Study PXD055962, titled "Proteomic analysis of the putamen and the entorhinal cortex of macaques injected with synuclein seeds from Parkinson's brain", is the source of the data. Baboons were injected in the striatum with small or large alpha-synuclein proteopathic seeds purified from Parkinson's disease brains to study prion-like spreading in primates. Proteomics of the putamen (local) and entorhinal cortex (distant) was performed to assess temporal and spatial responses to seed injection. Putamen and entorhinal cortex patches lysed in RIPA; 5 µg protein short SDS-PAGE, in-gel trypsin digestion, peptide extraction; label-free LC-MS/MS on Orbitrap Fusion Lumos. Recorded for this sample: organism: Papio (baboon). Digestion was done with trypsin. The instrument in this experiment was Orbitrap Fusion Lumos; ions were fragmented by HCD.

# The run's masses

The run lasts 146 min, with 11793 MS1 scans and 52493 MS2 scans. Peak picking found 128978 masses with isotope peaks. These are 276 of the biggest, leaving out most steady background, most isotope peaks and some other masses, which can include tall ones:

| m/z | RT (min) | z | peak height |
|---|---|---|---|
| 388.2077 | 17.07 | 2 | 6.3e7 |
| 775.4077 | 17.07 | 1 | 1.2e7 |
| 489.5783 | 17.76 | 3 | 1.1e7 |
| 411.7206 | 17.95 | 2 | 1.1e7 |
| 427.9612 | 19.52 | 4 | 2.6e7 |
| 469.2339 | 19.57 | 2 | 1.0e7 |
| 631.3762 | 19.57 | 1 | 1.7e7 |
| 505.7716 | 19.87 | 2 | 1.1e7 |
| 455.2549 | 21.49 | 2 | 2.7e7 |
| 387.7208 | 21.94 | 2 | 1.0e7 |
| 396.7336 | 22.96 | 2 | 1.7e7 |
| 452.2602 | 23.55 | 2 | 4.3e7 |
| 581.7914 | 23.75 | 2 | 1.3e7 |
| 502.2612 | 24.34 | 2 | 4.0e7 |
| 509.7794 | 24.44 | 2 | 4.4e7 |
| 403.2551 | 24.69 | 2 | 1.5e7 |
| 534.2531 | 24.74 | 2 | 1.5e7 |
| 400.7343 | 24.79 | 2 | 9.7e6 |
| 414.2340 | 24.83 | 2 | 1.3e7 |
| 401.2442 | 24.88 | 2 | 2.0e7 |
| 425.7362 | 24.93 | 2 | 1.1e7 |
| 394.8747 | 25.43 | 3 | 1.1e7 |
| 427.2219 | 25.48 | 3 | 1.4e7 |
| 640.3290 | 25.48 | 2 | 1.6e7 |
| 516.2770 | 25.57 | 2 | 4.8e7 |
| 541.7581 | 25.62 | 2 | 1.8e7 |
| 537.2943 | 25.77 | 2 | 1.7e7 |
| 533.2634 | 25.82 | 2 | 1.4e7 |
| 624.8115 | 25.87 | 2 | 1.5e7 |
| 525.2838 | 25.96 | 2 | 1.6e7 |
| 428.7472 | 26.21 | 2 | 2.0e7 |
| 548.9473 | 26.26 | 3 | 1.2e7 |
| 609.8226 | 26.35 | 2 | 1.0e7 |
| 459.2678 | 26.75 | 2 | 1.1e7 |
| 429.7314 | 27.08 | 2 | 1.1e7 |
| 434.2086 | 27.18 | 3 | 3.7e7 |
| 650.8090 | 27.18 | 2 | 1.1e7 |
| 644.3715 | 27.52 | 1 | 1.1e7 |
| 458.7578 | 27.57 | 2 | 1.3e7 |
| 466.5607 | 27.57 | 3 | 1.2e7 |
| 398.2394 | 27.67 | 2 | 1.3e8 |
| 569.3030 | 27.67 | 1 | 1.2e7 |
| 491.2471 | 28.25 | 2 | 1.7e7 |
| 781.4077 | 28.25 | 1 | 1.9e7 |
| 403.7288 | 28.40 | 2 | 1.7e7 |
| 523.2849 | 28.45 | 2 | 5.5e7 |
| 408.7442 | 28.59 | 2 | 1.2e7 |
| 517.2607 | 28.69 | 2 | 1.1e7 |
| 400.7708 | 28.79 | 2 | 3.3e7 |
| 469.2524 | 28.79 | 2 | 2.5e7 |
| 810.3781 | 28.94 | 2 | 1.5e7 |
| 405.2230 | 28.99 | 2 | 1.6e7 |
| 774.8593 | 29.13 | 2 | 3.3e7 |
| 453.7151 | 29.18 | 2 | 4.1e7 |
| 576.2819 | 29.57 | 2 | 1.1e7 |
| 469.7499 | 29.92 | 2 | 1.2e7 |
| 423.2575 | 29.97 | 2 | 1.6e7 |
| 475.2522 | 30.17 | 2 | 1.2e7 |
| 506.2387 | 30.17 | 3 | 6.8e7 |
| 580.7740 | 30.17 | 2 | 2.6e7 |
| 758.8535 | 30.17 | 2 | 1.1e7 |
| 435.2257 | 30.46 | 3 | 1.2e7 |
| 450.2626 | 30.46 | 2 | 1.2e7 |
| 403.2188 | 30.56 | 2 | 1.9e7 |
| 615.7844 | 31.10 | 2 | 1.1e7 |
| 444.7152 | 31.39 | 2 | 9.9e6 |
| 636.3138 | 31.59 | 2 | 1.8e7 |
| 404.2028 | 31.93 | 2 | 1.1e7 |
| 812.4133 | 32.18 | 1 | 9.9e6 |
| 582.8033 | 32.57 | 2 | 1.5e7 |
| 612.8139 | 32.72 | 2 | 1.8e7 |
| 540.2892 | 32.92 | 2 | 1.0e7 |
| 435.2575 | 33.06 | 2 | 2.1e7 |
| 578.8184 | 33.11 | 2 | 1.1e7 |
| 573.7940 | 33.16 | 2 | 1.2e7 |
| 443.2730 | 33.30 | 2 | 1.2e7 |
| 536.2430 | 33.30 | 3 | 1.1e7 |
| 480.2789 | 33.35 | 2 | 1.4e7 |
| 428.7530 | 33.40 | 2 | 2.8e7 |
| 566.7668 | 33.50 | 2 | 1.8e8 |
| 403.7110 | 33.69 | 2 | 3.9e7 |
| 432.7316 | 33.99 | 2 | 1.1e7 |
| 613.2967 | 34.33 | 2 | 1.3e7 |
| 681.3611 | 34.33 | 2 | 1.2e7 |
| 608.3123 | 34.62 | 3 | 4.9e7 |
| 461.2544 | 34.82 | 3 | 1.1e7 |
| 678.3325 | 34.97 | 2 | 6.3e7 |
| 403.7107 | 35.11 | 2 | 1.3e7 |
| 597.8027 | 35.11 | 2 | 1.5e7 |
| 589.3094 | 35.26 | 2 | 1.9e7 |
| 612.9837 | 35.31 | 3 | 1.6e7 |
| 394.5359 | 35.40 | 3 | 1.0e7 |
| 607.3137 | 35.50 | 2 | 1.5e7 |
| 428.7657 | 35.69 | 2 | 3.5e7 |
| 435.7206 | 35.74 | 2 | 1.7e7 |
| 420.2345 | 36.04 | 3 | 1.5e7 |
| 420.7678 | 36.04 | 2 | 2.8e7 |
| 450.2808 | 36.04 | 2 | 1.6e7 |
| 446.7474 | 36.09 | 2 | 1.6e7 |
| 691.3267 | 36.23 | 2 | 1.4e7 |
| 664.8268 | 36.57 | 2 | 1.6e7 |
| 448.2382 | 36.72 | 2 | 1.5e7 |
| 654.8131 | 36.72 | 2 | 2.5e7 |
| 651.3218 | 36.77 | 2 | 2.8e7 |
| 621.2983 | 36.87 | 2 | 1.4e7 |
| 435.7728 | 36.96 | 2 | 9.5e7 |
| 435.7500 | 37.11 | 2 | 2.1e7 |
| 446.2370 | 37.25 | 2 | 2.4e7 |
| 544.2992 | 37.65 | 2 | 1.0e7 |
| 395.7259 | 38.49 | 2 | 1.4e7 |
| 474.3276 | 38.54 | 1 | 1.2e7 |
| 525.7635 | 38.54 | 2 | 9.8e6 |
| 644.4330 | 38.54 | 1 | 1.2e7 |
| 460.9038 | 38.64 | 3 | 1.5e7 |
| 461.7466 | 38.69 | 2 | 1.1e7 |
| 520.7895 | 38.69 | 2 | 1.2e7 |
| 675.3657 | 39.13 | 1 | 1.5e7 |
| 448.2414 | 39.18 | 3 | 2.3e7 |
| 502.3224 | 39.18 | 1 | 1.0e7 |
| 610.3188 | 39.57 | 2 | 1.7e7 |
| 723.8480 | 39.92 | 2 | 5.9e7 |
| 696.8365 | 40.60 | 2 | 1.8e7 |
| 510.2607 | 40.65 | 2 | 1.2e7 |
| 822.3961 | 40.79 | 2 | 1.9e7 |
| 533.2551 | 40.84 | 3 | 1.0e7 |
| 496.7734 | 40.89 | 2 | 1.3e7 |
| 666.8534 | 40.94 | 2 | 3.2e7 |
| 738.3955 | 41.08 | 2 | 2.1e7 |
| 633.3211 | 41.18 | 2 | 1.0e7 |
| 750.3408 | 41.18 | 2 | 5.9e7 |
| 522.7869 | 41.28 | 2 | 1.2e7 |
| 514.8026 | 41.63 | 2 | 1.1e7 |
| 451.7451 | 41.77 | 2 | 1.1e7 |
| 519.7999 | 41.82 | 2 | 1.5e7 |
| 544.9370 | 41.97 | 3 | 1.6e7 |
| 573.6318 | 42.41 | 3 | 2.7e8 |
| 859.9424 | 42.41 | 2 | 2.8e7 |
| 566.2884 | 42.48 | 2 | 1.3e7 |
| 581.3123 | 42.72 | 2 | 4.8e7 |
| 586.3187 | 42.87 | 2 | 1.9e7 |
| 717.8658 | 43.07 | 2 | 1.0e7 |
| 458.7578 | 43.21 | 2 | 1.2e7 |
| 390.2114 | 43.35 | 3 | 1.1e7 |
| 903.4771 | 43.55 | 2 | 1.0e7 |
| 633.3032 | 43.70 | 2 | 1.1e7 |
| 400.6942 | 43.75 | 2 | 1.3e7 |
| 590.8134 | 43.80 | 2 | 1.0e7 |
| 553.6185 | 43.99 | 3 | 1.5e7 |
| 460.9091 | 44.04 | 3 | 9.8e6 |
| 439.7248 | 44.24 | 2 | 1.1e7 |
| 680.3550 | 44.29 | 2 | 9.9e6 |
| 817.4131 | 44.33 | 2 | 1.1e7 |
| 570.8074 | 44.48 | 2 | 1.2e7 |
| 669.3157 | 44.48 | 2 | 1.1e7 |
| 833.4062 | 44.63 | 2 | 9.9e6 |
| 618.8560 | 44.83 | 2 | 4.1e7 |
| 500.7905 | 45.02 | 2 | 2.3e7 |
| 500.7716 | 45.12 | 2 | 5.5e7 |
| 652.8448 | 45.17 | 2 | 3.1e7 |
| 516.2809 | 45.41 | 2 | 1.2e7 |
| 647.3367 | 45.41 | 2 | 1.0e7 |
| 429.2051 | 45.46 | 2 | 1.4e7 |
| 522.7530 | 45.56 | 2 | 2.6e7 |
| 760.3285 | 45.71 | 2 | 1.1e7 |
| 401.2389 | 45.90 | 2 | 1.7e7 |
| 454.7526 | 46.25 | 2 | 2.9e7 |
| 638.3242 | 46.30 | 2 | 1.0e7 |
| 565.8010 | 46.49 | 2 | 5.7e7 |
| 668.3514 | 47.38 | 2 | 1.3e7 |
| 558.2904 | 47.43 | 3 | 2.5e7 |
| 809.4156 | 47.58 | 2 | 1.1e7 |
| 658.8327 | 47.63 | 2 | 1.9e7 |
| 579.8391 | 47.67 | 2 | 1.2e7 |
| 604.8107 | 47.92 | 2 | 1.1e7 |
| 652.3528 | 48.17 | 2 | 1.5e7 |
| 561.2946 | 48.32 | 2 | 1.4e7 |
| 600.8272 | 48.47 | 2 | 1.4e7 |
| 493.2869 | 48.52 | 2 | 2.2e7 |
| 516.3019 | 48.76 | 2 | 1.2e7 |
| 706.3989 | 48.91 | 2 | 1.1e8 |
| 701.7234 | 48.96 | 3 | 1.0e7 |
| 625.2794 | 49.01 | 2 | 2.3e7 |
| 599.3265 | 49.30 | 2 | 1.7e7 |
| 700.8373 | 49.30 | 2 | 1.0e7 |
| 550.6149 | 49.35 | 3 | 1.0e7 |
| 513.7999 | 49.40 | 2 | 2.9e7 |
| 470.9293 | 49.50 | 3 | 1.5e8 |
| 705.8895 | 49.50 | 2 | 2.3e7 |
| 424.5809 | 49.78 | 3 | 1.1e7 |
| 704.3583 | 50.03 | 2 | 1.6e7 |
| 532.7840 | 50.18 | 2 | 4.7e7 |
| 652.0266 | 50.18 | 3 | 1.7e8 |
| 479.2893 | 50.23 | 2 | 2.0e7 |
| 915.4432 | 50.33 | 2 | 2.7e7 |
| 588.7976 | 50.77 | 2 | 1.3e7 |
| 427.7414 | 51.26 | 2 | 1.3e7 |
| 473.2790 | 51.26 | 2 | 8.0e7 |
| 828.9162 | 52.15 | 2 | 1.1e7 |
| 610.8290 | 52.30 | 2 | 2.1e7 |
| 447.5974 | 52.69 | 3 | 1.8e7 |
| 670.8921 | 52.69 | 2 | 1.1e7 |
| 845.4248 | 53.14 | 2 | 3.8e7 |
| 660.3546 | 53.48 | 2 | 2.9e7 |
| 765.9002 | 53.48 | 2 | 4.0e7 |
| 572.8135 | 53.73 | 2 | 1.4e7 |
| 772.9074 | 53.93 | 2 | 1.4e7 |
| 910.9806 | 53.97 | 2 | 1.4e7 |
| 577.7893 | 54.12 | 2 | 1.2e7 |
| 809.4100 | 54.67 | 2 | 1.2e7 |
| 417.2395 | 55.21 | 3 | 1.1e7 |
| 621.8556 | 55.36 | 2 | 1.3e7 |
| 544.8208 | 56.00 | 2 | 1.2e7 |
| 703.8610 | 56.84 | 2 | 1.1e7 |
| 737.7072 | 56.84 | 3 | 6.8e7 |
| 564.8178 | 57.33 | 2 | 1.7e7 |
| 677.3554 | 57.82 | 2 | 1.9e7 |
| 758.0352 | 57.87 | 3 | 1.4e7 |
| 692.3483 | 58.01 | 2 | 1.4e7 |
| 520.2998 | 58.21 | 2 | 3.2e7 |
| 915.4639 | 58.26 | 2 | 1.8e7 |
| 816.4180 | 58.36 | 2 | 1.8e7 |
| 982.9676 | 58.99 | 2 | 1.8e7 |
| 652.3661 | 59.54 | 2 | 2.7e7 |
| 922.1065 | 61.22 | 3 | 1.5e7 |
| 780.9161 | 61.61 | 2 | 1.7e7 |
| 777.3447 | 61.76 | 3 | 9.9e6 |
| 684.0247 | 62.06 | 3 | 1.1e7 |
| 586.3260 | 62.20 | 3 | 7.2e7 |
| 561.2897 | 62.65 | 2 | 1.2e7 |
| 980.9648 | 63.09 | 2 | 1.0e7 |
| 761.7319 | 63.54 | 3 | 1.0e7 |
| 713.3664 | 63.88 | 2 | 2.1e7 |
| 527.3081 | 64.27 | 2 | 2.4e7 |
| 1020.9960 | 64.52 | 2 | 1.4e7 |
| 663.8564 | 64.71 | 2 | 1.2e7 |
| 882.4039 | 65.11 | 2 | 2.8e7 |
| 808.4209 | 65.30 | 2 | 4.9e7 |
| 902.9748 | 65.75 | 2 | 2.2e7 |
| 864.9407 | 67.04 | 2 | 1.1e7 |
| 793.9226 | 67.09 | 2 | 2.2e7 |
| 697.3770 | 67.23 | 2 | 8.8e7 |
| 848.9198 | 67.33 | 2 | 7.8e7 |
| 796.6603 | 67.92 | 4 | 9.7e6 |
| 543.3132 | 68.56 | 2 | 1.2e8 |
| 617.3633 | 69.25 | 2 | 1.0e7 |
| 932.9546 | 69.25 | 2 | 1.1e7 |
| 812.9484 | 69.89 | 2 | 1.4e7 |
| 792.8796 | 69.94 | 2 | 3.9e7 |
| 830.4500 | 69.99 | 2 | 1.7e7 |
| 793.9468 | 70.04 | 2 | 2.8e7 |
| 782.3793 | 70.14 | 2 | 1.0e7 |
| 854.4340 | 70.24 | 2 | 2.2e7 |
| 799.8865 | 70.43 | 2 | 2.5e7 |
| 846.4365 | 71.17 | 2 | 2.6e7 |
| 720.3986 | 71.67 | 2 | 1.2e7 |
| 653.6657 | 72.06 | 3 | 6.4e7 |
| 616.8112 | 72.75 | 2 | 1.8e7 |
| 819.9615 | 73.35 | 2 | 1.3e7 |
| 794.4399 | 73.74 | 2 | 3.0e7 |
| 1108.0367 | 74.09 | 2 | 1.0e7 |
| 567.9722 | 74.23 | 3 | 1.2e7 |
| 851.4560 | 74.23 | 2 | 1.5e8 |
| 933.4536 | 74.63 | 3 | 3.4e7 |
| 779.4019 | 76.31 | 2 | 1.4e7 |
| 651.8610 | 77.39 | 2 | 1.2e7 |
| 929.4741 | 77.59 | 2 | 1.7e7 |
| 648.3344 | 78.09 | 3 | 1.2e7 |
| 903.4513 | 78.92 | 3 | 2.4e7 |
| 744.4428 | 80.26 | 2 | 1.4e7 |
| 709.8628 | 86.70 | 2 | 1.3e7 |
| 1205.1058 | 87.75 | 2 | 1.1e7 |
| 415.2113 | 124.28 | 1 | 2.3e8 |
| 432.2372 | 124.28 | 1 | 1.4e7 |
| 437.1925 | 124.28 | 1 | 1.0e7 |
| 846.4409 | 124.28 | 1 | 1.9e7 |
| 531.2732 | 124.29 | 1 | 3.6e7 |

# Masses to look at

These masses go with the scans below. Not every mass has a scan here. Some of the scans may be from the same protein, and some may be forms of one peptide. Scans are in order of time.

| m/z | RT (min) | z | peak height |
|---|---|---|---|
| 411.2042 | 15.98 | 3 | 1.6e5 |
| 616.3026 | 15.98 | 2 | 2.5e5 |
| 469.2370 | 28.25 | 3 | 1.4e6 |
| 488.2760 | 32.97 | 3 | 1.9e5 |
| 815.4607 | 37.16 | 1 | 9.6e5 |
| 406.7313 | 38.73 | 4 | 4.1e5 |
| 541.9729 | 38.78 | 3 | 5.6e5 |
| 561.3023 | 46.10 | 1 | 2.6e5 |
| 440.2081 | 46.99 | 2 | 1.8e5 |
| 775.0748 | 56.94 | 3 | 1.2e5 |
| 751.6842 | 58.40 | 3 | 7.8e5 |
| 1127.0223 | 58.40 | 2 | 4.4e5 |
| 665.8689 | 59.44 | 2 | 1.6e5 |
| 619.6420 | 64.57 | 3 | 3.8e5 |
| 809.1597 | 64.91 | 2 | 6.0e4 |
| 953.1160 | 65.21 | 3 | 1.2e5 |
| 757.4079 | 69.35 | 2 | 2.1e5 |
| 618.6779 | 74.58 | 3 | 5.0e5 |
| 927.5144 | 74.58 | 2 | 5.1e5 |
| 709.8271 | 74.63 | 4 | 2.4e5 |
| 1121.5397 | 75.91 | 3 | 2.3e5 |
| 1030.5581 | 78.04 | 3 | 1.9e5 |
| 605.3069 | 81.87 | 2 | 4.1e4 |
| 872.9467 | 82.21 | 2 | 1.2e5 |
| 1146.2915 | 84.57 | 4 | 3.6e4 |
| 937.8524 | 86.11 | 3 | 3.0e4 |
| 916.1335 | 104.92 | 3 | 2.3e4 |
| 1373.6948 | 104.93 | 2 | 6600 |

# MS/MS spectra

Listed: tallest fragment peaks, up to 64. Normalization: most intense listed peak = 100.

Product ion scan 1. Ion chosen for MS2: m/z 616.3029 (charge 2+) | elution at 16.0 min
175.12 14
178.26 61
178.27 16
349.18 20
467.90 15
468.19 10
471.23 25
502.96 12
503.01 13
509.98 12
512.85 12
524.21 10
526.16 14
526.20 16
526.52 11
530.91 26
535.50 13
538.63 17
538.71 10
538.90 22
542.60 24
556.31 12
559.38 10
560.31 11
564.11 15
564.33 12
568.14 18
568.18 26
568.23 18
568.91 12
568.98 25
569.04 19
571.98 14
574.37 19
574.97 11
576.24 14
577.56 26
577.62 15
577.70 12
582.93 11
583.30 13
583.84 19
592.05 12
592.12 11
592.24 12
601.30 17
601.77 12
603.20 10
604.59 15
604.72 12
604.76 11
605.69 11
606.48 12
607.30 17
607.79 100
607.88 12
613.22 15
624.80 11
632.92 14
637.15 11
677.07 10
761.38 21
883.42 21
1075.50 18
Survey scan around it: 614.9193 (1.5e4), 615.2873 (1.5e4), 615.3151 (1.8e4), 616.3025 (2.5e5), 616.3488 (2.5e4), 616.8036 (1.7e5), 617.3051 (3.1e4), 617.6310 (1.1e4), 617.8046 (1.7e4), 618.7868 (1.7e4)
Assigned peaks: 175.12 [y1], 349.18 [y3], 471.23 [b5], 607.30 [precursor-H2O++], 607.79 [precursor-NH3++], 761.38 [y7], 883.42 [b9], 1075.50 [y11]
What it could be:
  RAGGEPSVESSR (confidence 0.90)
Source protein: Dihydropyrimidinase-related protein 2 (DPYSL2, A0A096NZ33, Papio anubis)

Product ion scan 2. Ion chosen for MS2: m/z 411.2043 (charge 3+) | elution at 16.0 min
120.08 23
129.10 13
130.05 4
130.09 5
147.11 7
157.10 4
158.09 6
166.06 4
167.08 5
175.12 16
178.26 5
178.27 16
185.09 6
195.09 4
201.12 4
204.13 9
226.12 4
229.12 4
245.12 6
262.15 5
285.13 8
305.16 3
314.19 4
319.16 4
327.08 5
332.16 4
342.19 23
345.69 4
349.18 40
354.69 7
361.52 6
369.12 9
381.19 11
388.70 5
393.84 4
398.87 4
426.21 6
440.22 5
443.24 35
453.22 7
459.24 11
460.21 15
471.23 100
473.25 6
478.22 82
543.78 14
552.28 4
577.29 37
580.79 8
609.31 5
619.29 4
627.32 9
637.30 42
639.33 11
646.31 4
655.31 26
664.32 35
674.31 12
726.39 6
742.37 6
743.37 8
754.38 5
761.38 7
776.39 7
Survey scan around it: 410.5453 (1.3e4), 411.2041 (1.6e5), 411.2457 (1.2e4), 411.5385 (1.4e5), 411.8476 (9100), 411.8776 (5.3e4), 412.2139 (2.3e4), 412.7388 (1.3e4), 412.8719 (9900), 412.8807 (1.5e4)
Same neutral mass as scan 1, at another charge and at about the same time. The peaks in common include scan 1's b5, y1, y3 and y7.
Assigned peaks: 157.10 [int. PS-CO], 158.09 [y1-NH3], 167.08 [int. PS-H2O], 175.12 [y1], 185.09 [int. PS], 201.12 [int. VE-CO], 229.12 [int. VE], 245.12 [y2-NH3], 262.15 [y2], 314.19 [a4], 319.16 [b7-H2O++], 332.16 [y3-NH3], 342.19 [b4], 349.18 [y3], 381.19 [y7++], 443.24 [a5], 453.22 [b5-H2O], 460.21 [y4-H2O], 471.23 [b5], 478.22 [y4], 577.29 [y5], 627.32 [a7], 637.30 [b7-H2O], 646.31 [y6-H2O], 655.31 [b7], 664.32 [y6], 726.39 [a8], 743.37 [y7-H2O], 754.38 [b8], 761.38 [y7]
What it could be:
  RAGGEPSVESSR (confidence 0.99)
Source protein: Dihydropyrimidinase-related protein 2 (DPYSL2, A0A096NZ33, Papio anubis)

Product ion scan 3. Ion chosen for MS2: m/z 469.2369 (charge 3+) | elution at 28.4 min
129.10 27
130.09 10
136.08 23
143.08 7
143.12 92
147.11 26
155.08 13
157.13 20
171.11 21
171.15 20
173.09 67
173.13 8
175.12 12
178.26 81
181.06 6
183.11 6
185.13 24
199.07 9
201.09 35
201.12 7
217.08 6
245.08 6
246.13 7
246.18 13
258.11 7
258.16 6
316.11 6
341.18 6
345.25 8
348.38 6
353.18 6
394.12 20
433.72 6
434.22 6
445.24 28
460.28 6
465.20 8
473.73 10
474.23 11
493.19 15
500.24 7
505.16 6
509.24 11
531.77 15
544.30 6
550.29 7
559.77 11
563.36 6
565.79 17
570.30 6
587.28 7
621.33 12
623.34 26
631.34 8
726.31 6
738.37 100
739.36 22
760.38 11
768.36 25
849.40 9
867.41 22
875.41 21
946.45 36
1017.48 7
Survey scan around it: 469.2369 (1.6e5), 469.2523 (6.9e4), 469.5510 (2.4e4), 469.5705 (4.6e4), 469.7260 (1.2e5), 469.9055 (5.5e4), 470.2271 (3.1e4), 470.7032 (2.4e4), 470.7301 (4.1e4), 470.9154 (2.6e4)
Assigned peaks: -
What it could be: no confident match

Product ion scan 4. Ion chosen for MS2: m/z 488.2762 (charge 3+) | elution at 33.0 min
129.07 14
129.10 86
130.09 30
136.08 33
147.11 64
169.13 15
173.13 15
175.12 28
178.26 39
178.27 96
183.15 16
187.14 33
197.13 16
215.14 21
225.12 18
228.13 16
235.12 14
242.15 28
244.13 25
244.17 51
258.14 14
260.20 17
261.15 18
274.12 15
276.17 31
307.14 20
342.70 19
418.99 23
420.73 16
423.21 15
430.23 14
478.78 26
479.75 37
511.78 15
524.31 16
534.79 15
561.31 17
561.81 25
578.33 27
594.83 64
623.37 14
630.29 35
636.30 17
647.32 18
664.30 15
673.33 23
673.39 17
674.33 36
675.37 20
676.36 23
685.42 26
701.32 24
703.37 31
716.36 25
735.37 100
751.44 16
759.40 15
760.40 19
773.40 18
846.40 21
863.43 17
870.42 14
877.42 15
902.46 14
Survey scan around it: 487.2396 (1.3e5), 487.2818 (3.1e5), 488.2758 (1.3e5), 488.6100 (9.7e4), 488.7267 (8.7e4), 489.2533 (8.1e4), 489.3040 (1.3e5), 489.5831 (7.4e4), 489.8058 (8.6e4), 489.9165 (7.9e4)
Assigned peaks: 129.10 [y1-H2O], 130.09 [y1-NH3], 136.08 [imm(Y)], 147.11 [y1], 260.20 [y2], 420.73 [b8++], 511.78 [b10-H2O++], 524.31 [y4], 578.33 [y10++], 623.37 [y5], 675.37 [y12++], 751.44 [y6]
What it could be:
  IGHPHGLQVTYLK (confidence 0.99)
Source protein: ArfGAP with dual PH domains 1 (A0A8I5R2R1, Papio anubis)

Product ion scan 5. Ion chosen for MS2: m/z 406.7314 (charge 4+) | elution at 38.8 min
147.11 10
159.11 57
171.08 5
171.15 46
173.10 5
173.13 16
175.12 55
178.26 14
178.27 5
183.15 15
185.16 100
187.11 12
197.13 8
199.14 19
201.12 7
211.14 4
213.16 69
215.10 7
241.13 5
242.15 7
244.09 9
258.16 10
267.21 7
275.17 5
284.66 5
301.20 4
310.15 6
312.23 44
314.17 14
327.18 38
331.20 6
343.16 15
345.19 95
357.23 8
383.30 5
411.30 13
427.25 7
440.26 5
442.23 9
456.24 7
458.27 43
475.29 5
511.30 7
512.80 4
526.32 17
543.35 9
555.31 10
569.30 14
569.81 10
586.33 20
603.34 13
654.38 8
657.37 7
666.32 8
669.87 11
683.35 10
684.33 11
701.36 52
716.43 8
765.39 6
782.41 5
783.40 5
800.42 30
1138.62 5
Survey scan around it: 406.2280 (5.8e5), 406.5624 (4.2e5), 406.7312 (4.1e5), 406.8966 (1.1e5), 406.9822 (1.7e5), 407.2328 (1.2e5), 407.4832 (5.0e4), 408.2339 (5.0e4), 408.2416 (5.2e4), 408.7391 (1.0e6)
Assigned peaks: 147.11 [y1], 159.11 [a2], 187.11 [b2], 275.17 [y2], 442.23 [b9-H2O++], 511.30 [y4], 569.81 [y10++], 669.87 [y12++], 1138.62 [y10]
What it could be:
  SVVSLDGDKLVHVQK (confidence 0.90)
Source protein: Cytosolic fatty-acid binding proteins domain-containing protein (A0A8I5N3N2, Papio anubis)

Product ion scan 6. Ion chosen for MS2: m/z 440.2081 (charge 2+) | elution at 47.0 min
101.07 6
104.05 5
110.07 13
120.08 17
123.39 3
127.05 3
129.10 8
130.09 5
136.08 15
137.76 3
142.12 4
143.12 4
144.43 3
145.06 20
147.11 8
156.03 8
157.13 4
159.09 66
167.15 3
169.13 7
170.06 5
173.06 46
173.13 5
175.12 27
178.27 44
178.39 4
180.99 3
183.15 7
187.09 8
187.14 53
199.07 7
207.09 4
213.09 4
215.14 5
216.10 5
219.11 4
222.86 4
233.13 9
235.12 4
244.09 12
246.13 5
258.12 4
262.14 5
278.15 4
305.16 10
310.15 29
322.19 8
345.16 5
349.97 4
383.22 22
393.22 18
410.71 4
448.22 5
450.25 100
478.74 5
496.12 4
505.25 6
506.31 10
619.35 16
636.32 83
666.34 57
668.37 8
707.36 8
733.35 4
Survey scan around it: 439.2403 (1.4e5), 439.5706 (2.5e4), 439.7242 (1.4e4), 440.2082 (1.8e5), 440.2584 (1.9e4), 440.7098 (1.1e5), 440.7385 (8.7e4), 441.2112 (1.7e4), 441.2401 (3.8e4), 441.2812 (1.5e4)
Assigned peaks: 104.05 [imm(M)], 145.06 [a2], 173.06 [b2], 175.12 [y1], 216.10 [a3], 244.09 [b3], 310.15 [y5-NH3++], 636.32 [y5], 707.36 [y6]
What it could be:
  DGARSMSR (confidence 0.65)
Source protein: Synaptojanin-2 (SYNJ2, A0A096NWZ4, Papio anubis), if the peptide is right

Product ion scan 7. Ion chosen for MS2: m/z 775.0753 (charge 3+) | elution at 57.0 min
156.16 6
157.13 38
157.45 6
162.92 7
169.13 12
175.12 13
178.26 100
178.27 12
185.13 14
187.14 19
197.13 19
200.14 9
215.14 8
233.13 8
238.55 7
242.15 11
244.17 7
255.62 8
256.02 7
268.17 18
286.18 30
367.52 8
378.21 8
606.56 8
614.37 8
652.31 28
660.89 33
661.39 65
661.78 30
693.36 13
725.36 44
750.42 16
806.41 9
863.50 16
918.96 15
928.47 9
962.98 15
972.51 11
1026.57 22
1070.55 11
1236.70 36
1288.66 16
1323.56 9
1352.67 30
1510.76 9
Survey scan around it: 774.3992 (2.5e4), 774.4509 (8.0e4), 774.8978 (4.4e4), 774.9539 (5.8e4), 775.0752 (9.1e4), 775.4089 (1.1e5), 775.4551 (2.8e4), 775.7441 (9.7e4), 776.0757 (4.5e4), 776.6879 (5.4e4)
Assigned peaks: 157.13 [a2], 185.13 [b2], 268.17 [b3-H2O], 286.18 [b3], 750.42 [y6], 806.41 [y13++], 863.50 [y7], 918.96 [y15-NH3++], 962.98 [y16++], 1026.57 [y8], 1236.70 [y10], 1510.76 [y12]
What it could be:
  AITIANQTNC(+57.02)PLYITK(+57.02)VMSK (confidence 0.30)
Source protein: Dihydropyrimidinase-related protein 2 (DPYSL2, A0A096NZ33, Papio anubis), if the peptide is right

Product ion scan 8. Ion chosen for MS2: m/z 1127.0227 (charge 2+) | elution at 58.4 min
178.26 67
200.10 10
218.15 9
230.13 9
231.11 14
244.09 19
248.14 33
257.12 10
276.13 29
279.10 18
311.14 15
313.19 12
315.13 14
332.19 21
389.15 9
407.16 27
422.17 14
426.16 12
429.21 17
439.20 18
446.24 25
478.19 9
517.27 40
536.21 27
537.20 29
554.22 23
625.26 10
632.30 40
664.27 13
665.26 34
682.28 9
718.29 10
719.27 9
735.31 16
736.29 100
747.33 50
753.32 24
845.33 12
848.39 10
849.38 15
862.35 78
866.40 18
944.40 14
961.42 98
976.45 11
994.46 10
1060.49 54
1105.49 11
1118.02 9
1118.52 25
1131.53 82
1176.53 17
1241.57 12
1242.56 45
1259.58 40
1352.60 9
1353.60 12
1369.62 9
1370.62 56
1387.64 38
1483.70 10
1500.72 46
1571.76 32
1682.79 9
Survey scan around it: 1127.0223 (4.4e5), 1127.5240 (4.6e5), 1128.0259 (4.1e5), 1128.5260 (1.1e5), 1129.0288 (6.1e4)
Assigned peaks: 200.10 [int. QA], 218.15 [y2], 244.09 [int. DQ], 248.14 [a2], 257.12 [int. QQ], 276.13 [b2], 279.10 [int. YD], 313.19 [int. QAL], 315.13 [int. DQA], 332.19 [y3], 407.16 [int. YDQ], 422.17 [b3-NH3], 426.16 [int. FYD], 429.21 [y4-NH3], 439.20 [b3], 446.24 [y4], 478.19 [int. YDQA], 517.27 [y5], 536.21 [b4-H2O], 537.20 [b4-NH3], 554.22 [b4], 632.30 [y6], 664.27 [b5-H2O], 665.26 [b5-NH3], 682.28 [b5], 735.31 [b6-H2O], 736.29 [b6-NH3], 747.33 [y7], 753.32 [b6], 845.33 [y8-NH3], 848.39 [b7-H2O], 849.38 [b7-NH3], 862.35 [y8], 866.40 [b7], 944.40 [y9-NH3], 961.42 [y9], 976.45 [b8-H2O], 994.46 [b8], 1060.49 [y10], 1105.49 [b9-NH3], 1118.02 [precursor-H2O++], 1118.52 [precursor-NH3++], 1131.53 [y11], 1176.53 [b10-NH3], 1241.57 [y12-H2O], 1242.56 [y12-NH3], 1259.58 [y12], 1369.62 [y13-H2O], 1370.62 [y13-NH3], 1387.64 [y13], 1483.70 [y14-NH3], 1500.72 [y14], 1571.76 [y15], 1682.79 [y16-NH3]
What it could be:
  QFYDQALQQAVVDDDANNAK (confidence 0.99)
Source protein: Tetraspanin (CD81, A0A096MQE9, Papio anubis)

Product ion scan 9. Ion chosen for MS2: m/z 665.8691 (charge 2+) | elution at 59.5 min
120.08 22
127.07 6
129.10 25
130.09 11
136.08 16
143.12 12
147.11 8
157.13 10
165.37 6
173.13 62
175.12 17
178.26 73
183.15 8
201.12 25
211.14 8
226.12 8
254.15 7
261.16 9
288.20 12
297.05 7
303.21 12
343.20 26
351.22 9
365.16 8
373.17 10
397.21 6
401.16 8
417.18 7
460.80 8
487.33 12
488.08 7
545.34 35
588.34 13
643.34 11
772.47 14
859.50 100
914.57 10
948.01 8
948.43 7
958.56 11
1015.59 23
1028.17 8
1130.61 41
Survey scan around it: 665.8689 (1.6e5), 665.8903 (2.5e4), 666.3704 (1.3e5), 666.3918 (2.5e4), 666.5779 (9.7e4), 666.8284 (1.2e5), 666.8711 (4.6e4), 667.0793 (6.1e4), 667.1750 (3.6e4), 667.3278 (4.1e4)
Assigned peaks: 173.13 [a2], 175.12 [y1], 201.12 [b2], 288.20 [y2], 373.17 [b4], 545.34 [y5], 772.47 [y7], 859.50 [y8], 958.56 [y9], 1015.59 [y10], 1130.61 [y11]
What it could be:
  SLDGVSNIGSIIR (confidence 0.99)
Source protein: Phospholipid scramblase (PLSCR4, A0A096P027, Papio anubis)

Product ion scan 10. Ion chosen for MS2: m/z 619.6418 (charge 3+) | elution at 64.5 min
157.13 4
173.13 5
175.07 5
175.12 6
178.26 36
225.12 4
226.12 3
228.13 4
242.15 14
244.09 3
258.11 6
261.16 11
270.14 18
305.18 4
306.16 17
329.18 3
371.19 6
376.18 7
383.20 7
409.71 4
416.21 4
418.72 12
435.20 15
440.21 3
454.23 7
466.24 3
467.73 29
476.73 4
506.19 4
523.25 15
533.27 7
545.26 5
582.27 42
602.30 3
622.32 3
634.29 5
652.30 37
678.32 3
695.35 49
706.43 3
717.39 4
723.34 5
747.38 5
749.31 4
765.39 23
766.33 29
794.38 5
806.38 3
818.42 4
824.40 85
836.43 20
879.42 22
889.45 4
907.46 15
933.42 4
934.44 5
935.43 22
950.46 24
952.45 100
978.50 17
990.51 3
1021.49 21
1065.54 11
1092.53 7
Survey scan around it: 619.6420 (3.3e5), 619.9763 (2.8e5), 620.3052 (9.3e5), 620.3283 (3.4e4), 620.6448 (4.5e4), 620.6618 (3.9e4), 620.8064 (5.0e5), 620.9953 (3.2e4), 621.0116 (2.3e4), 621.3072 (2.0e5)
Assigned peaks: 228.13 [int. GIG], 261.16 [y2], 329.18 [int. TGIG], 371.19 [int. GELA], 376.18 [y3], 383.20 [b8++], 409.71 [b9-H2O++], 418.72 [b9++], 440.21 [y7++], 454.23 [b10++], 466.24 [b5], 506.19 [int. NEFD], 634.29 [b7-H2O], 652.30 [b7], 747.38 [b8-H2O], 749.31 [y6-NH3], 765.39 [b8], 766.33 [y6], 818.42 [b9-H2O], 836.43 [b9], 879.42 [y7], 889.45 [b10-H2O], 907.46 [b10], 950.46 [y8], 978.50 [b11], 1021.49 [y9], 1092.53 [y10]
What it could be:
  GHTGIGELAAALNEFDNK (confidence 0.99)
Source protein: Catenin alpha-2 (CTNNA2, A0A2I3MBM2, Papio anubis)
Probable second peptide in the scan: SSIQELFEMR (2+, m/z 620.30): 175.07 [b2], 175.12 [y1], 306.16 [y2], 416.21 [b4], 435.20 [y3], 545.26 [b5], 582.27 [y4], 695.35 [y5], 824.40 [y6], 952.45 [y7], 1065.54 [y8]

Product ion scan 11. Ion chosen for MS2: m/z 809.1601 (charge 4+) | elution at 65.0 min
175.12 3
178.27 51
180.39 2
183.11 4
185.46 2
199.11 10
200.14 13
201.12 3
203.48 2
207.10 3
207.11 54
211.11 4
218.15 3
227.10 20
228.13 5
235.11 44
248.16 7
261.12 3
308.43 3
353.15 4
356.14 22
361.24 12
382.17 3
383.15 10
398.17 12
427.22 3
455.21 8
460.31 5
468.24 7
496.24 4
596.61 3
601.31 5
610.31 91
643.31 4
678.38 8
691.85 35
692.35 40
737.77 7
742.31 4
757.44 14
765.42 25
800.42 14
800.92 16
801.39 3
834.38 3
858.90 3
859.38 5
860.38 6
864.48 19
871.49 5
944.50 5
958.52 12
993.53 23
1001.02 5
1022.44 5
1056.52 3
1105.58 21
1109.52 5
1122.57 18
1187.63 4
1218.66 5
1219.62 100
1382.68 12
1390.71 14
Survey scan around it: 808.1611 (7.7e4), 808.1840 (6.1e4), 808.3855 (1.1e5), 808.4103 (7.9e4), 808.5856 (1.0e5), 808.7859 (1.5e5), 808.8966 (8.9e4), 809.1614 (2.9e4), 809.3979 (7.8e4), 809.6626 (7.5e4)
Assigned peaks: -
What it could be: no confident match

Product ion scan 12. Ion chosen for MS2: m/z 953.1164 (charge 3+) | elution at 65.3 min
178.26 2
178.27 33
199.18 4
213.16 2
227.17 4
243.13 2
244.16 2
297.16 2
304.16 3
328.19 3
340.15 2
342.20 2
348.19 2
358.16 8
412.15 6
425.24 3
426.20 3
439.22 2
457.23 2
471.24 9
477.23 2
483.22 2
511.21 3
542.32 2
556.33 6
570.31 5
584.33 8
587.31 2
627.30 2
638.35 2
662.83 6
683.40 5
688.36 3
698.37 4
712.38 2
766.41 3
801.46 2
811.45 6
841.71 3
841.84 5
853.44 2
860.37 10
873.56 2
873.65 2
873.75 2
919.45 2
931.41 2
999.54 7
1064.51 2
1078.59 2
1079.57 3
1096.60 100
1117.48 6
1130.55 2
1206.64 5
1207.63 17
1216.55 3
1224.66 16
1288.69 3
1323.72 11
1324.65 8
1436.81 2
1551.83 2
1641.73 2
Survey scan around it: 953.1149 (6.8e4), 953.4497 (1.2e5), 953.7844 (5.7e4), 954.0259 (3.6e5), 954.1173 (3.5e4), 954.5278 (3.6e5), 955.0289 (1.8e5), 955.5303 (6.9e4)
Assigned peaks: 304.16 [y2], 348.19 [b3], 860.37 [y7], 931.41 [y8], 1117.48 [y10], 1216.55 [y11], 1641.73 [y15]
What it could be:
  ALYLEPTEDLAPAQEVGEAPSQEDER (confidence 0.90)
Source protein: SET binding factor 1 (SBF1, A0A2I3MBX1, Papio anubis)
Probable second peptide in the scan: LLEDLVQPPTITQQSPK (2+, m/z 954.03): 227.17 [b2], 244.16 [y2], 471.24 [b4], 584.33 [b5], 587.31 [y5], 683.40 [b6], 688.36 [y6], 811.45 [b7], 999.54 [y9], 1096.60 [y10], 1224.66 [y11], 1323.72 [y12], 1436.81 [y13], 1551.83 [y14]

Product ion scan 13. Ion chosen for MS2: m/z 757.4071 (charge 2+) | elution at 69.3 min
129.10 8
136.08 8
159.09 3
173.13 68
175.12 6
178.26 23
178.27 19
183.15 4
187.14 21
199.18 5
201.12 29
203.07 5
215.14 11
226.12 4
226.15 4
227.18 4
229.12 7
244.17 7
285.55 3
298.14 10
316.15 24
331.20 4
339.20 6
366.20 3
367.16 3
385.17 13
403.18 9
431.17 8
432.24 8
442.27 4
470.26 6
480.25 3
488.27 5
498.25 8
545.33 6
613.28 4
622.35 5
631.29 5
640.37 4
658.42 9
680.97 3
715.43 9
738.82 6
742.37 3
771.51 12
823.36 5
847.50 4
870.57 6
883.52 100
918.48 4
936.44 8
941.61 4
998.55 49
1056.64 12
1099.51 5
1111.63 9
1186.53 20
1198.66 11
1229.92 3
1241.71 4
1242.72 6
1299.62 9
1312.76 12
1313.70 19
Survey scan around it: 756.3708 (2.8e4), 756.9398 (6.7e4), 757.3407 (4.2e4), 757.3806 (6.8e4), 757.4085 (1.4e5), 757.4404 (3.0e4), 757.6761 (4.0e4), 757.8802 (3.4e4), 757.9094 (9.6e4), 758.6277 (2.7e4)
Assigned peaks: 129.10 [y1-H2O], 173.13 [a2], 199.18 [int. LL-CO], 201.12 [b2], 203.07 [int. DS], 226.12 [int. PAG], 226.15 [y2-H2O], 227.18 [int. LL], 229.12 [int. LD], 244.17 [y2], 298.14 [b3-H2O], 316.15 [b3], 331.20 [y3], 339.20 [int. PAGL], 385.17 [b4-H2O], 403.18 [b4], 431.17 [int. DSLD], 432.24 [y4], 442.27 [y9++], 498.25 [b5-H2O], 545.33 [y5], 613.28 [b6-H2O], 631.29 [b6], 715.43 [y7], 883.52 [y9], 998.55 [y10], 1111.63 [y11], 1198.66 [y12]
What it could be:
  SLDSLDPAGLLTSPK (confidence 0.99)
Source protein: DLG associated protein 1 (DLGAP1, A0A2I3MPH0, Papio anubis)
Probable second peptide in the scan: TIISYIDEQFER (2+, m/z 757.38): 175.12 [y1], 215.14 [b2], 823.36 [y6], 936.44 [y7], 1099.51 [y8], 1186.53 [y9], 1299.62 [y10]

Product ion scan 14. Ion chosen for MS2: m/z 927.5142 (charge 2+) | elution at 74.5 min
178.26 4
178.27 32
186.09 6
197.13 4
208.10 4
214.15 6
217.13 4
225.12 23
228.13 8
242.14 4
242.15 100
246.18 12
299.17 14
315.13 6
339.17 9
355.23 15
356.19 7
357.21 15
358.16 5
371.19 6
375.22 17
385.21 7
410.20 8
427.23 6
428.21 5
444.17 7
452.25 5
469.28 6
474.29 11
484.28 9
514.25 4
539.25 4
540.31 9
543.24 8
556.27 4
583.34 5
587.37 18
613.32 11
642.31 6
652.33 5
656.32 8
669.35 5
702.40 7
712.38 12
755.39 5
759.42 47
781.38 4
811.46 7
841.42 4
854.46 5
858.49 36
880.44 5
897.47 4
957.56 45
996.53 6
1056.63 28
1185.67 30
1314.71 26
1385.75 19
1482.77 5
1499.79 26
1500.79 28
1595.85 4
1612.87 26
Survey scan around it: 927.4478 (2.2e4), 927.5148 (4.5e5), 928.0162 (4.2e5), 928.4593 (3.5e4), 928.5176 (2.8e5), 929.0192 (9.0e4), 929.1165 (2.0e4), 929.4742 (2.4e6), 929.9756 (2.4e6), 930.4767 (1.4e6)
Assigned peaks: 186.09 [int. NA], 214.15 [a2], 225.12 [b2-NH3], 228.13 [int. IN], 242.15 [b2], 246.18 [y2], 299.17 [int. INA], 315.13 [int. NAE], 355.23 [b3], 356.19 [int. QIN], 357.21 [y3-H2O], 358.16 [int. EEV], 371.19 [int. VVGD], 375.22 [y3], 385.21 [int. VGDL], 427.23 [int. QINA], 428.21 [int. INAE], 444.17 [int. NAEE], 452.25 [b4-NH3], 469.28 [b4], 474.29 [y4], 540.31 [b5], 587.37 [y5], 652.33 [b6-NH3], 669.35 [b6], 702.40 [y6], 759.42 [y7], 781.38 [b7-NH3], 858.49 [y8], 880.44 [b8-NH3], 897.47 [b8], 957.56 [y9], 996.53 [b9], 1056.63 [y10], 1185.67 [y11], 1314.71 [y12], 1385.75 [y13], 1482.77 [y14-NH3], 1499.79 [y14], 1500.79 [y14 isotope], 1595.85 [y15-NH3], 1612.87 [y15]
What it could be:
  IQINAEEVVVGDLVEVK (confidence 0.99)
Source protein: Sodium/potassium-transporting ATPase subunit alpha (ATP1A2, A0A096ML67, Papio anubis)

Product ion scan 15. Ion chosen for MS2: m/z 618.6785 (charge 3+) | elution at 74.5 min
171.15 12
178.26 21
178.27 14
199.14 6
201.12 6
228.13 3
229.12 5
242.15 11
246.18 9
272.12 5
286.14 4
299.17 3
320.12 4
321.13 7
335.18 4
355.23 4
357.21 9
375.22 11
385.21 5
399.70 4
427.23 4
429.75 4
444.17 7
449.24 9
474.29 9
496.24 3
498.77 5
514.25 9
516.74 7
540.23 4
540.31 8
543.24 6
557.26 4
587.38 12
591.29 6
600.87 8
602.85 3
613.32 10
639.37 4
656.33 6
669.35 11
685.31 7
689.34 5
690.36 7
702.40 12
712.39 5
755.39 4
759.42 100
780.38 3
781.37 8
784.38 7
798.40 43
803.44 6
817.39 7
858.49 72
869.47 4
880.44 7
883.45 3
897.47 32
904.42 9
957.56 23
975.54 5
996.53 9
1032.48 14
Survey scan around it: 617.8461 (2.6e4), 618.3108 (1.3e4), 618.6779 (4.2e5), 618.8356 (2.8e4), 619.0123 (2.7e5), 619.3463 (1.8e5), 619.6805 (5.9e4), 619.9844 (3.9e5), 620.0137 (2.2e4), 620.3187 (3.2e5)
The same neutral mass as scan 14, at another charge and at about the same time. Shared peaks include scan 14's y2, y3, y4, y5, y6, y7, y8 and y9.
Assigned peaks: 171.15 [int. VV-CO], 199.14 [int. VV], 201.12 [int. EV-CO], 228.13 [int. IN], 229.12 [int. EV], 242.15 [b2], 246.18 [y2], 272.12 [int. VGD], 286.14 [int. GDL], 299.17 [int. INA], 355.23 [b3], 357.21 [y3-H2O], 375.22 [y3], 385.21 [int. VGDL], 427.23 [int. QINA], 429.75 [y8++], 444.17 [int. NAEE], 474.29 [y4], 540.31 [b5], 587.38 [y5], 669.35 [b6], 702.40 [y6], 759.42 [y7], 780.38 [b7-H2O], 781.37 [b7-NH3], 798.40 [b7], 858.49 [y8], 869.47 [a8], 880.44 [b8-NH3], 897.47 [b8], 957.56 [y9], 996.53 [b9]
What it could be:
  IQINAEEVVVGDLVEVK (confidence 0.99)
Source protein: Sodium/potassium-transporting ATPase subunit alpha (ATP1A2, A0A096ML67, Papio anubis)

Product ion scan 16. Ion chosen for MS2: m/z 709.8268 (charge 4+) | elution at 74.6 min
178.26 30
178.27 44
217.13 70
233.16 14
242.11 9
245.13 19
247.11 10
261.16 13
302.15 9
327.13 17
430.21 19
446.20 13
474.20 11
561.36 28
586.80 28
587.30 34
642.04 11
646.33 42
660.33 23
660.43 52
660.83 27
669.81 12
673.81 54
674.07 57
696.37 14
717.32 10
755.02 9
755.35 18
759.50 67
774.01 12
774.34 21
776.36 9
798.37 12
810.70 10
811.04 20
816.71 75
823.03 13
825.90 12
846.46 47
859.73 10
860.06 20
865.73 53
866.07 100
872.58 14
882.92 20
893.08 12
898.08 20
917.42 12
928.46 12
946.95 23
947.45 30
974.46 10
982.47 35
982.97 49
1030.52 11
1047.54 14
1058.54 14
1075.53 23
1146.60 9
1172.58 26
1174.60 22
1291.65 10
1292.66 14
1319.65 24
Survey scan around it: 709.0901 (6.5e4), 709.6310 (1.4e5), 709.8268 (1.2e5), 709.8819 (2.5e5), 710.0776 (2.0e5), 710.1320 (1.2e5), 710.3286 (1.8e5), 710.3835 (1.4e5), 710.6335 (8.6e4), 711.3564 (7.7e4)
Assigned peaks: 261.16 [y2], 586.80 [b10++], 587.30 [b10++ isotope], 774.34 [b7], 798.37 [b14-NH3++], 1058.54 [b9], 1172.58 [b10]
What it could be:
  SSSTTYFKRNSHTDNVSYEHSFNK (confidence 0.60)
Source protein: Adhesion G-protein coupled receptor G6 (ADGRG6, A0A096MQZ1, Papio anubis), if the peptide is right

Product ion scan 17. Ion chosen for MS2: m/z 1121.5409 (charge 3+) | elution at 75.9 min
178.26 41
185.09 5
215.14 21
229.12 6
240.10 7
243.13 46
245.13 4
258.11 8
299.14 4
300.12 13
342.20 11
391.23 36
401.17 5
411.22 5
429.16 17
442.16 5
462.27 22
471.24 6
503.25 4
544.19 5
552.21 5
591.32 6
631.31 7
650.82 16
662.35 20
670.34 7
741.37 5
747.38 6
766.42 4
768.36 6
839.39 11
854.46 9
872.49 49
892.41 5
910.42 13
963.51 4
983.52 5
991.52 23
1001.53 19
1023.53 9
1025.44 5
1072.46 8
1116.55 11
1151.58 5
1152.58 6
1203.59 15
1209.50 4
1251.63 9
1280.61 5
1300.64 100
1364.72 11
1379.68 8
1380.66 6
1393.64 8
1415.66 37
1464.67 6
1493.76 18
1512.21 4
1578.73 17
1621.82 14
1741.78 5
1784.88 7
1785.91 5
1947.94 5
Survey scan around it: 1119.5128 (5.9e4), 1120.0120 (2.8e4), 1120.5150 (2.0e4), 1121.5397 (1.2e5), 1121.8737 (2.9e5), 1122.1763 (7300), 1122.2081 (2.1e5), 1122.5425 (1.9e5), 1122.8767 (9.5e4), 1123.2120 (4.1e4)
Assigned peaks: 185.09 [int. PS], 215.14 [a2], 229.12 [int. EV], 240.10 [int. EQ-H2O], 243.13 [b2], 245.13 [int. PF], 258.11 [int. EQ], 300.12 [int. DPS], 342.20 [b3], 391.23 [y3], 411.22 [int. EPIA], 429.16 [int. PSDE], 442.16 [int. YYD], 462.27 [y4], 471.24 [b4], 503.25 [int. PYLE], 591.32 [y5], 631.31 [int. PYLEQ], 650.82 [y12++], 662.35 [y6], 670.34 [b6], 747.38 [b13++], 854.46 [b8], 872.49 [y8], 983.52 [y9-H2O], 991.52 [b9], 1001.53 [y9], 1116.55 [y10], 1203.59 [y11], 1251.63 [b11], 1300.64 [y12], 1364.72 [b12], 1415.66 [y13], 1493.76 [b13], 1578.73 [y14], 1621.82 [b14], 1741.78 [y15], 1784.88 [b15], 1947.94 [b16]
What it could be:
  IEVEQALAHPYLEQYYDPSDEPIAEAPFK (confidence 0.99)
Source protein: Mitogen-activated protein kinase (MAPK1, A0A2I3LQV7, Papio anubis)

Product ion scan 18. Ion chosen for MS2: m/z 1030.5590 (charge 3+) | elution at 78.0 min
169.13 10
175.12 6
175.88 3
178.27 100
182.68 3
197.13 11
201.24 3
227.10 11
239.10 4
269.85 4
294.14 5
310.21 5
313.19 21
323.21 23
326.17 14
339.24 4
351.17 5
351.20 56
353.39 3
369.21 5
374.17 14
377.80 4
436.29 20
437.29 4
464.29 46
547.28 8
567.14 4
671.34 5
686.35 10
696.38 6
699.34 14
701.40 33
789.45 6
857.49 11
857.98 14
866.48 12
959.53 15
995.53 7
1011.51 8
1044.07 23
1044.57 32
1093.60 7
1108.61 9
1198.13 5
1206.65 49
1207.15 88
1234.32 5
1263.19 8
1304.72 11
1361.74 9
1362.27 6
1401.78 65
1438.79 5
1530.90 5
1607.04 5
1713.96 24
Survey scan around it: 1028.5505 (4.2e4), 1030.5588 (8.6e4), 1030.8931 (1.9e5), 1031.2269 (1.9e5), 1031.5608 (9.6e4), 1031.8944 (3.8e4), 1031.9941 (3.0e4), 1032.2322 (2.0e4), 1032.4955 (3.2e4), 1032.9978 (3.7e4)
Assigned peaks: 175.12 [y1], 294.14 [b3-H2O], 310.21 [int. PVI], 313.19 [int. PSK], 323.21 [int. KPP], 326.17 [int. PEV], 351.17 [b4-H2O], 351.20 [int. PGPV], 374.17 [int. PFE], 464.29 [int. PGPVI], 547.28 [b6-H2O], 686.35 [int. PFEPSK], 696.38 [y6], 699.34 [int. PEVPFE], 701.40 [y13++], 857.49 [y16++], 857.98 [y16++ isotope], 866.48 [y8], 995.53 [y9], 1044.07 [y19++], 1044.57 [y19++ isotope], 1093.60 [y20++], 1108.61 [y10], 1198.13 [y22-NH3++], 1206.65 [y22++], 1207.15 [y22++ isotope], 1263.19 [y23++], 1304.72 [y12], 1401.78 [y13], 1713.96 [y16]
What it could be:
  (+42.01)-ATPGPVIPEVPFEPSKPPVIEGLSPTVHR (confidence 0.90)
Source protein: HIG1 hypoxia inducible domain family member 2A (HIGD2A, A0A8I5MWD5, Papio anubis)

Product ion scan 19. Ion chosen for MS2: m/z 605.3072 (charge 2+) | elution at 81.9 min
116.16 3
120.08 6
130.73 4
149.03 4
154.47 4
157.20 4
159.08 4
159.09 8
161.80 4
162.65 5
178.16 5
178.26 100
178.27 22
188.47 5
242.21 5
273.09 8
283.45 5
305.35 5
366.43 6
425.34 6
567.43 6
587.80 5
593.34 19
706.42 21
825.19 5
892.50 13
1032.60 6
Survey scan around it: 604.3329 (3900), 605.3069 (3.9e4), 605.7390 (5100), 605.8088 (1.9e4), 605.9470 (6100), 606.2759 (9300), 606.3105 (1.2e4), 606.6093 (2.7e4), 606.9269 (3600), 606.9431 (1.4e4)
Assigned peaks: 120.08 [imm(F)], 159.08 [a2], 159.09 [imm(W)], 593.34 [y5], 706.42 [y6], 892.50 [y7]
What it could be:
  DAMWIGFLTR (confidence 0.90)
Source protein: Acid ceramidase (ASAH1, A0A2I3NBT2, Papio anubis)

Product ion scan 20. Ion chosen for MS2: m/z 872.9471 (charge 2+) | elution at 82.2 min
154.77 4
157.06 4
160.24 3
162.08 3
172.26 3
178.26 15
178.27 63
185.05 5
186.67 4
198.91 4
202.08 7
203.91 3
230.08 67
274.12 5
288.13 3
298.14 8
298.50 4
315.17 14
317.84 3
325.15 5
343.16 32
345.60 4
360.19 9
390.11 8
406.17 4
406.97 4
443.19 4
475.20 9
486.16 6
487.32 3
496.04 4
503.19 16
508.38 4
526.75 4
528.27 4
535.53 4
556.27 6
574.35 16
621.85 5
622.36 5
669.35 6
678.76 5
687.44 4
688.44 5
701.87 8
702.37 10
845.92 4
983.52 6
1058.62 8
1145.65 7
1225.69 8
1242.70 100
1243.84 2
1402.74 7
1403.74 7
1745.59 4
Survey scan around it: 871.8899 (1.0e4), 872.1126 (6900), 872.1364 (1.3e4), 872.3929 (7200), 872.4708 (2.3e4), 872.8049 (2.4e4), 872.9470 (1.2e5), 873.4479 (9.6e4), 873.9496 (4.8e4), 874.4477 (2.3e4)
Assigned peaks: 202.08 [a2], 230.08 [b2], 274.12 [int. LC(+57.02)], 315.17 [a3], 325.15 [b3-H2O], 343.16 [b3], 475.20 [a4], 486.16 [b4-NH3], 487.32 [y4], 503.19 [b4], 556.27 [int. PSGSNI], 574.35 [y5], 621.85 [y12++], 622.36 [y12++ isotope], 687.44 [y6], 701.87 [y13++], 702.37 [y13++ isotope], 1058.62 [y10], 1145.65 [y11], 1242.70 [y12], 1402.74 [y13], 1403.74 [y13 isotope]
What it could be:
  NN(+0.98)LC(+57.02)PSGSNIISNLLK (confidence 0.80)
  N(+0.98)NLC(+57.02)PSGSNIISNLLK (confidence 0.15)
The doubt is over which residue is modified.
Source protein: Tetraspanin (CD81, A0A096MQE9, Papio anubis)

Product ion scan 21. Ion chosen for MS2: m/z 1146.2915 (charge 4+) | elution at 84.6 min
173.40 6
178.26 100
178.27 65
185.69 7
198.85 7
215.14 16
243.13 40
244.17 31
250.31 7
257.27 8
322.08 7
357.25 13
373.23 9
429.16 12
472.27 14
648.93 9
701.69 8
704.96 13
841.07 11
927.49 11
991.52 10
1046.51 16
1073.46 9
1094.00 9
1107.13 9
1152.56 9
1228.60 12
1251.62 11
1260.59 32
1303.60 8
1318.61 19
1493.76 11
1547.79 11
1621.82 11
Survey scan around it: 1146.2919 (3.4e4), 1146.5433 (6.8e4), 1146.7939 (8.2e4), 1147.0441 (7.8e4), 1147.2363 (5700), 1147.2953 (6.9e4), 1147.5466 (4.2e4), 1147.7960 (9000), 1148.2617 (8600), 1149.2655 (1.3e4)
Relative to scan 17, the neutral mass is about 1219.54 Da heavier. Shared peaks include that scan's b2, b9, b11, b13 and b14. Shifted by that mass, divided by the ion's charge: scan 17's y12++ to 1260.59 (y22++ here).
Assigned peaks: 215.14 [a2], 243.13 [b2], 244.17 [y2], 357.25 [y3], 373.23 [int. PFK], 429.16 [int. PSDE], 472.27 [y4], 991.52 [b9], 1046.51 [y18++], 1228.60 [y22-CH4SO++], 1251.62 [b11], 1260.59 [y22++], 1493.76 [b13], 1621.82 [b14]
What it could be:
  IEVEQALAHPYLEQYYDPSDEPIAEAPFKFDM(+15.99)ELDDLPK (confidence 0.90)
Source protein: Mitogen-activated protein kinase (MAPK1, A0A2I3LQV7, Papio anubis)

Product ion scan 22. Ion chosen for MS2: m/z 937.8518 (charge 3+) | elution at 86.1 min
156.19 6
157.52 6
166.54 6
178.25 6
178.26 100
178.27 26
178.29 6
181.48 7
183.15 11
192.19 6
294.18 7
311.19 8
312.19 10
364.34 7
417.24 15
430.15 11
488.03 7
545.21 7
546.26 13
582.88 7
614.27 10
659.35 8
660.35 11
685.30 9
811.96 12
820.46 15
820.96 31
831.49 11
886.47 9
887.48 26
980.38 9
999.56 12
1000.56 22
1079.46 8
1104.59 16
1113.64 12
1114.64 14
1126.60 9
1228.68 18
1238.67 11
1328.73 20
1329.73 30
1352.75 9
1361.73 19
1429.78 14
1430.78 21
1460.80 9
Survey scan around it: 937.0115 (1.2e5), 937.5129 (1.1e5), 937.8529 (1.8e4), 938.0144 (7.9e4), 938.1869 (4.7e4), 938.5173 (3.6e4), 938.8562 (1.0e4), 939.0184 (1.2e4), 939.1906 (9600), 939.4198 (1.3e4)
Assigned peaks: 417.24 [y4], 831.49 [y8], 1104.59 [y11], 1238.67 [b12], 1361.73 [y14], 1460.80 [y15]
What it could be:
  VKAEVQNLGGELIVSGLDSATSLIQAAK (confidence 0.60)
Source protein: Catenin alpha-2 (CTNNA2, A0A2I3MBM2, Papio anubis), if the peptide is right
Probable second peptide in the scan: FSPLTTNLINLLAENGR (2+, m/z 937.01): 546.26 [y5], 659.35 [y6], 886.47 [y8], 999.56 [y9]

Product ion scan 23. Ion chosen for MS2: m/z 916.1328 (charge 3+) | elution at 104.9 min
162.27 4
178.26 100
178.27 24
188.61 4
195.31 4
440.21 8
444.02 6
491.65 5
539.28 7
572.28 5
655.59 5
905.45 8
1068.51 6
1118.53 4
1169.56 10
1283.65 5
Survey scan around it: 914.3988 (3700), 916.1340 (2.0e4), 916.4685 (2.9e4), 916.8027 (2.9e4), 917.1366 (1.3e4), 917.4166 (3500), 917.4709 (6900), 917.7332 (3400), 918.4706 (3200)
Assigned peaks: 440.21 [b4], 539.28 [b5], 572.28 [y4], 905.45 [y7], 1068.51 [y8], 1169.56 [y9]
What it could be:
  ENPVVPIGC(+57.02)LATAAALTYGLYSFYR (confidence 0.90)
Source protein: HIG1 hypoxia inducible domain family member 2A (HIGD2A, A0A8I5MWD5, Papio anubis)

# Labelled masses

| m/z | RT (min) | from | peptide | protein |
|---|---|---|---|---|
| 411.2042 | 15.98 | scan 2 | RAGGEPSVESSR | DPYSL2 |
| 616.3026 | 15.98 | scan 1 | RAGGEPSVESSR | DPYSL2 |
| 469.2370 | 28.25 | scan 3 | unknown | - |
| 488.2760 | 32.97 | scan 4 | IGHPHGLQVTYLK | ArfGAP with dual PH domains 1 (A0A8I5R2R1) |
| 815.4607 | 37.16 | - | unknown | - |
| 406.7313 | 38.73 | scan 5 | SVVSLDGDKLVHVQK | Cytosolic fatty-acid binding proteins domain-containing protein (A0A8I5N3N2) |
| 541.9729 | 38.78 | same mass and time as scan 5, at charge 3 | SVVSLDGDKLVHVQK | Cytosolic fatty-acid binding proteins domain-containing protein (A0A8I5N3N2) |
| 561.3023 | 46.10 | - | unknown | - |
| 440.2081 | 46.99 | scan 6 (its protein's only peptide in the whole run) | DGARSMSR (uncertain) | SYNJ2, if the peptide is right (rests on one peptide) |
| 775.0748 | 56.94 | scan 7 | AITIANQTNC(+57.02)PLYITK(+57.02)VMSK (only a guess) | DPYSL2, if the peptide is right |
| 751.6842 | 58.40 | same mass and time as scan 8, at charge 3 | QFYDQALQQAVVDDDANNAK | CD81 |
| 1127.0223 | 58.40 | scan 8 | QFYDQALQQAVVDDDANNAK | CD81 |
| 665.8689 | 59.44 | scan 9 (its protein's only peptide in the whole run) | SLDGVSNIGSIIR | PLSCR4 (rests on one peptide) |
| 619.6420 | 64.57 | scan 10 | GHTGIGELAAALNEFDNK | CTNNA2 |
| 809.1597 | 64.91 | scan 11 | unknown | - |
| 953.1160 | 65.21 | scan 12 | ALYLEPTEDLAPAQEVGEAPSQEDER | SBF1 |
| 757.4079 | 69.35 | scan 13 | SLDSLDPAGLLTSPK | DLGAP1 |
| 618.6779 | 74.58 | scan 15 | IQINAEEVVVGDLVEVK | ATP1A2 |
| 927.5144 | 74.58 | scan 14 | IQINAEEVVVGDLVEVK | ATP1A2 |
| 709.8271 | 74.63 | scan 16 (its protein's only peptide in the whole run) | SSSTTYFKRNSHTDNVSYEHSFNK (uncertain) | ADGRG6, if the peptide is right (rests on one peptide) |
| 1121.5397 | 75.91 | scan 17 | IEVEQALAHPYLEQYYDPSDEPIAEAPFK | MAPK1 |
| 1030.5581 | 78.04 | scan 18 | (+42.01)-ATPGPVIPEVPFEPSKPPVIEGLSPTVHR | HIGD2A |
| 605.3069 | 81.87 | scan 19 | DAMWIGFLTR | ASAH1 |
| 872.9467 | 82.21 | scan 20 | NN(+0.98)LC(+57.02)PSGSNIISNLLK (site uncertain) | CD81 |
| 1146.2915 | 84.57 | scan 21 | IEVEQALAHPYLEQYYDPSDEPIAEAPFKFDM(+15.99)ELDDLPK | MAPK1 |
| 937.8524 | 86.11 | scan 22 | VKAEVQNLGGELIVSGLDSATSLIQAAK (uncertain) | CTNNA2, if the peptide is right |
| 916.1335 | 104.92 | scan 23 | ENPVVPIGC(+57.02)LATAAALTYGLYSFYR | HIGD2A |
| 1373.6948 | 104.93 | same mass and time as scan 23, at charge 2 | ENPVVPIGC(+57.02)LATAAALTYGLYSFYR | HIGD2A |

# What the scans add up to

- Scans 8 and 20: 2 peptides of Tetraspanin (CD81, A0A096MQE9, Papio anubis). These scans cover residues 125-144 and 172-187 of its 236 residues.
- Scans 17 and 21: 2 peptides of Mitogen-activated protein kinase (MAPK1, A0A2I3LQV7, Papio anubis). These scans cover residues 302-340 of its 360 residues.
- Scans 18 and 23: 2 peptides of HIG1 hypoxia inducible domain family member 2A (HIGD2A, A0A8I5MWD5, Papio anubis). These scans cover residues 2-30 and 45-69 of its 106 residues.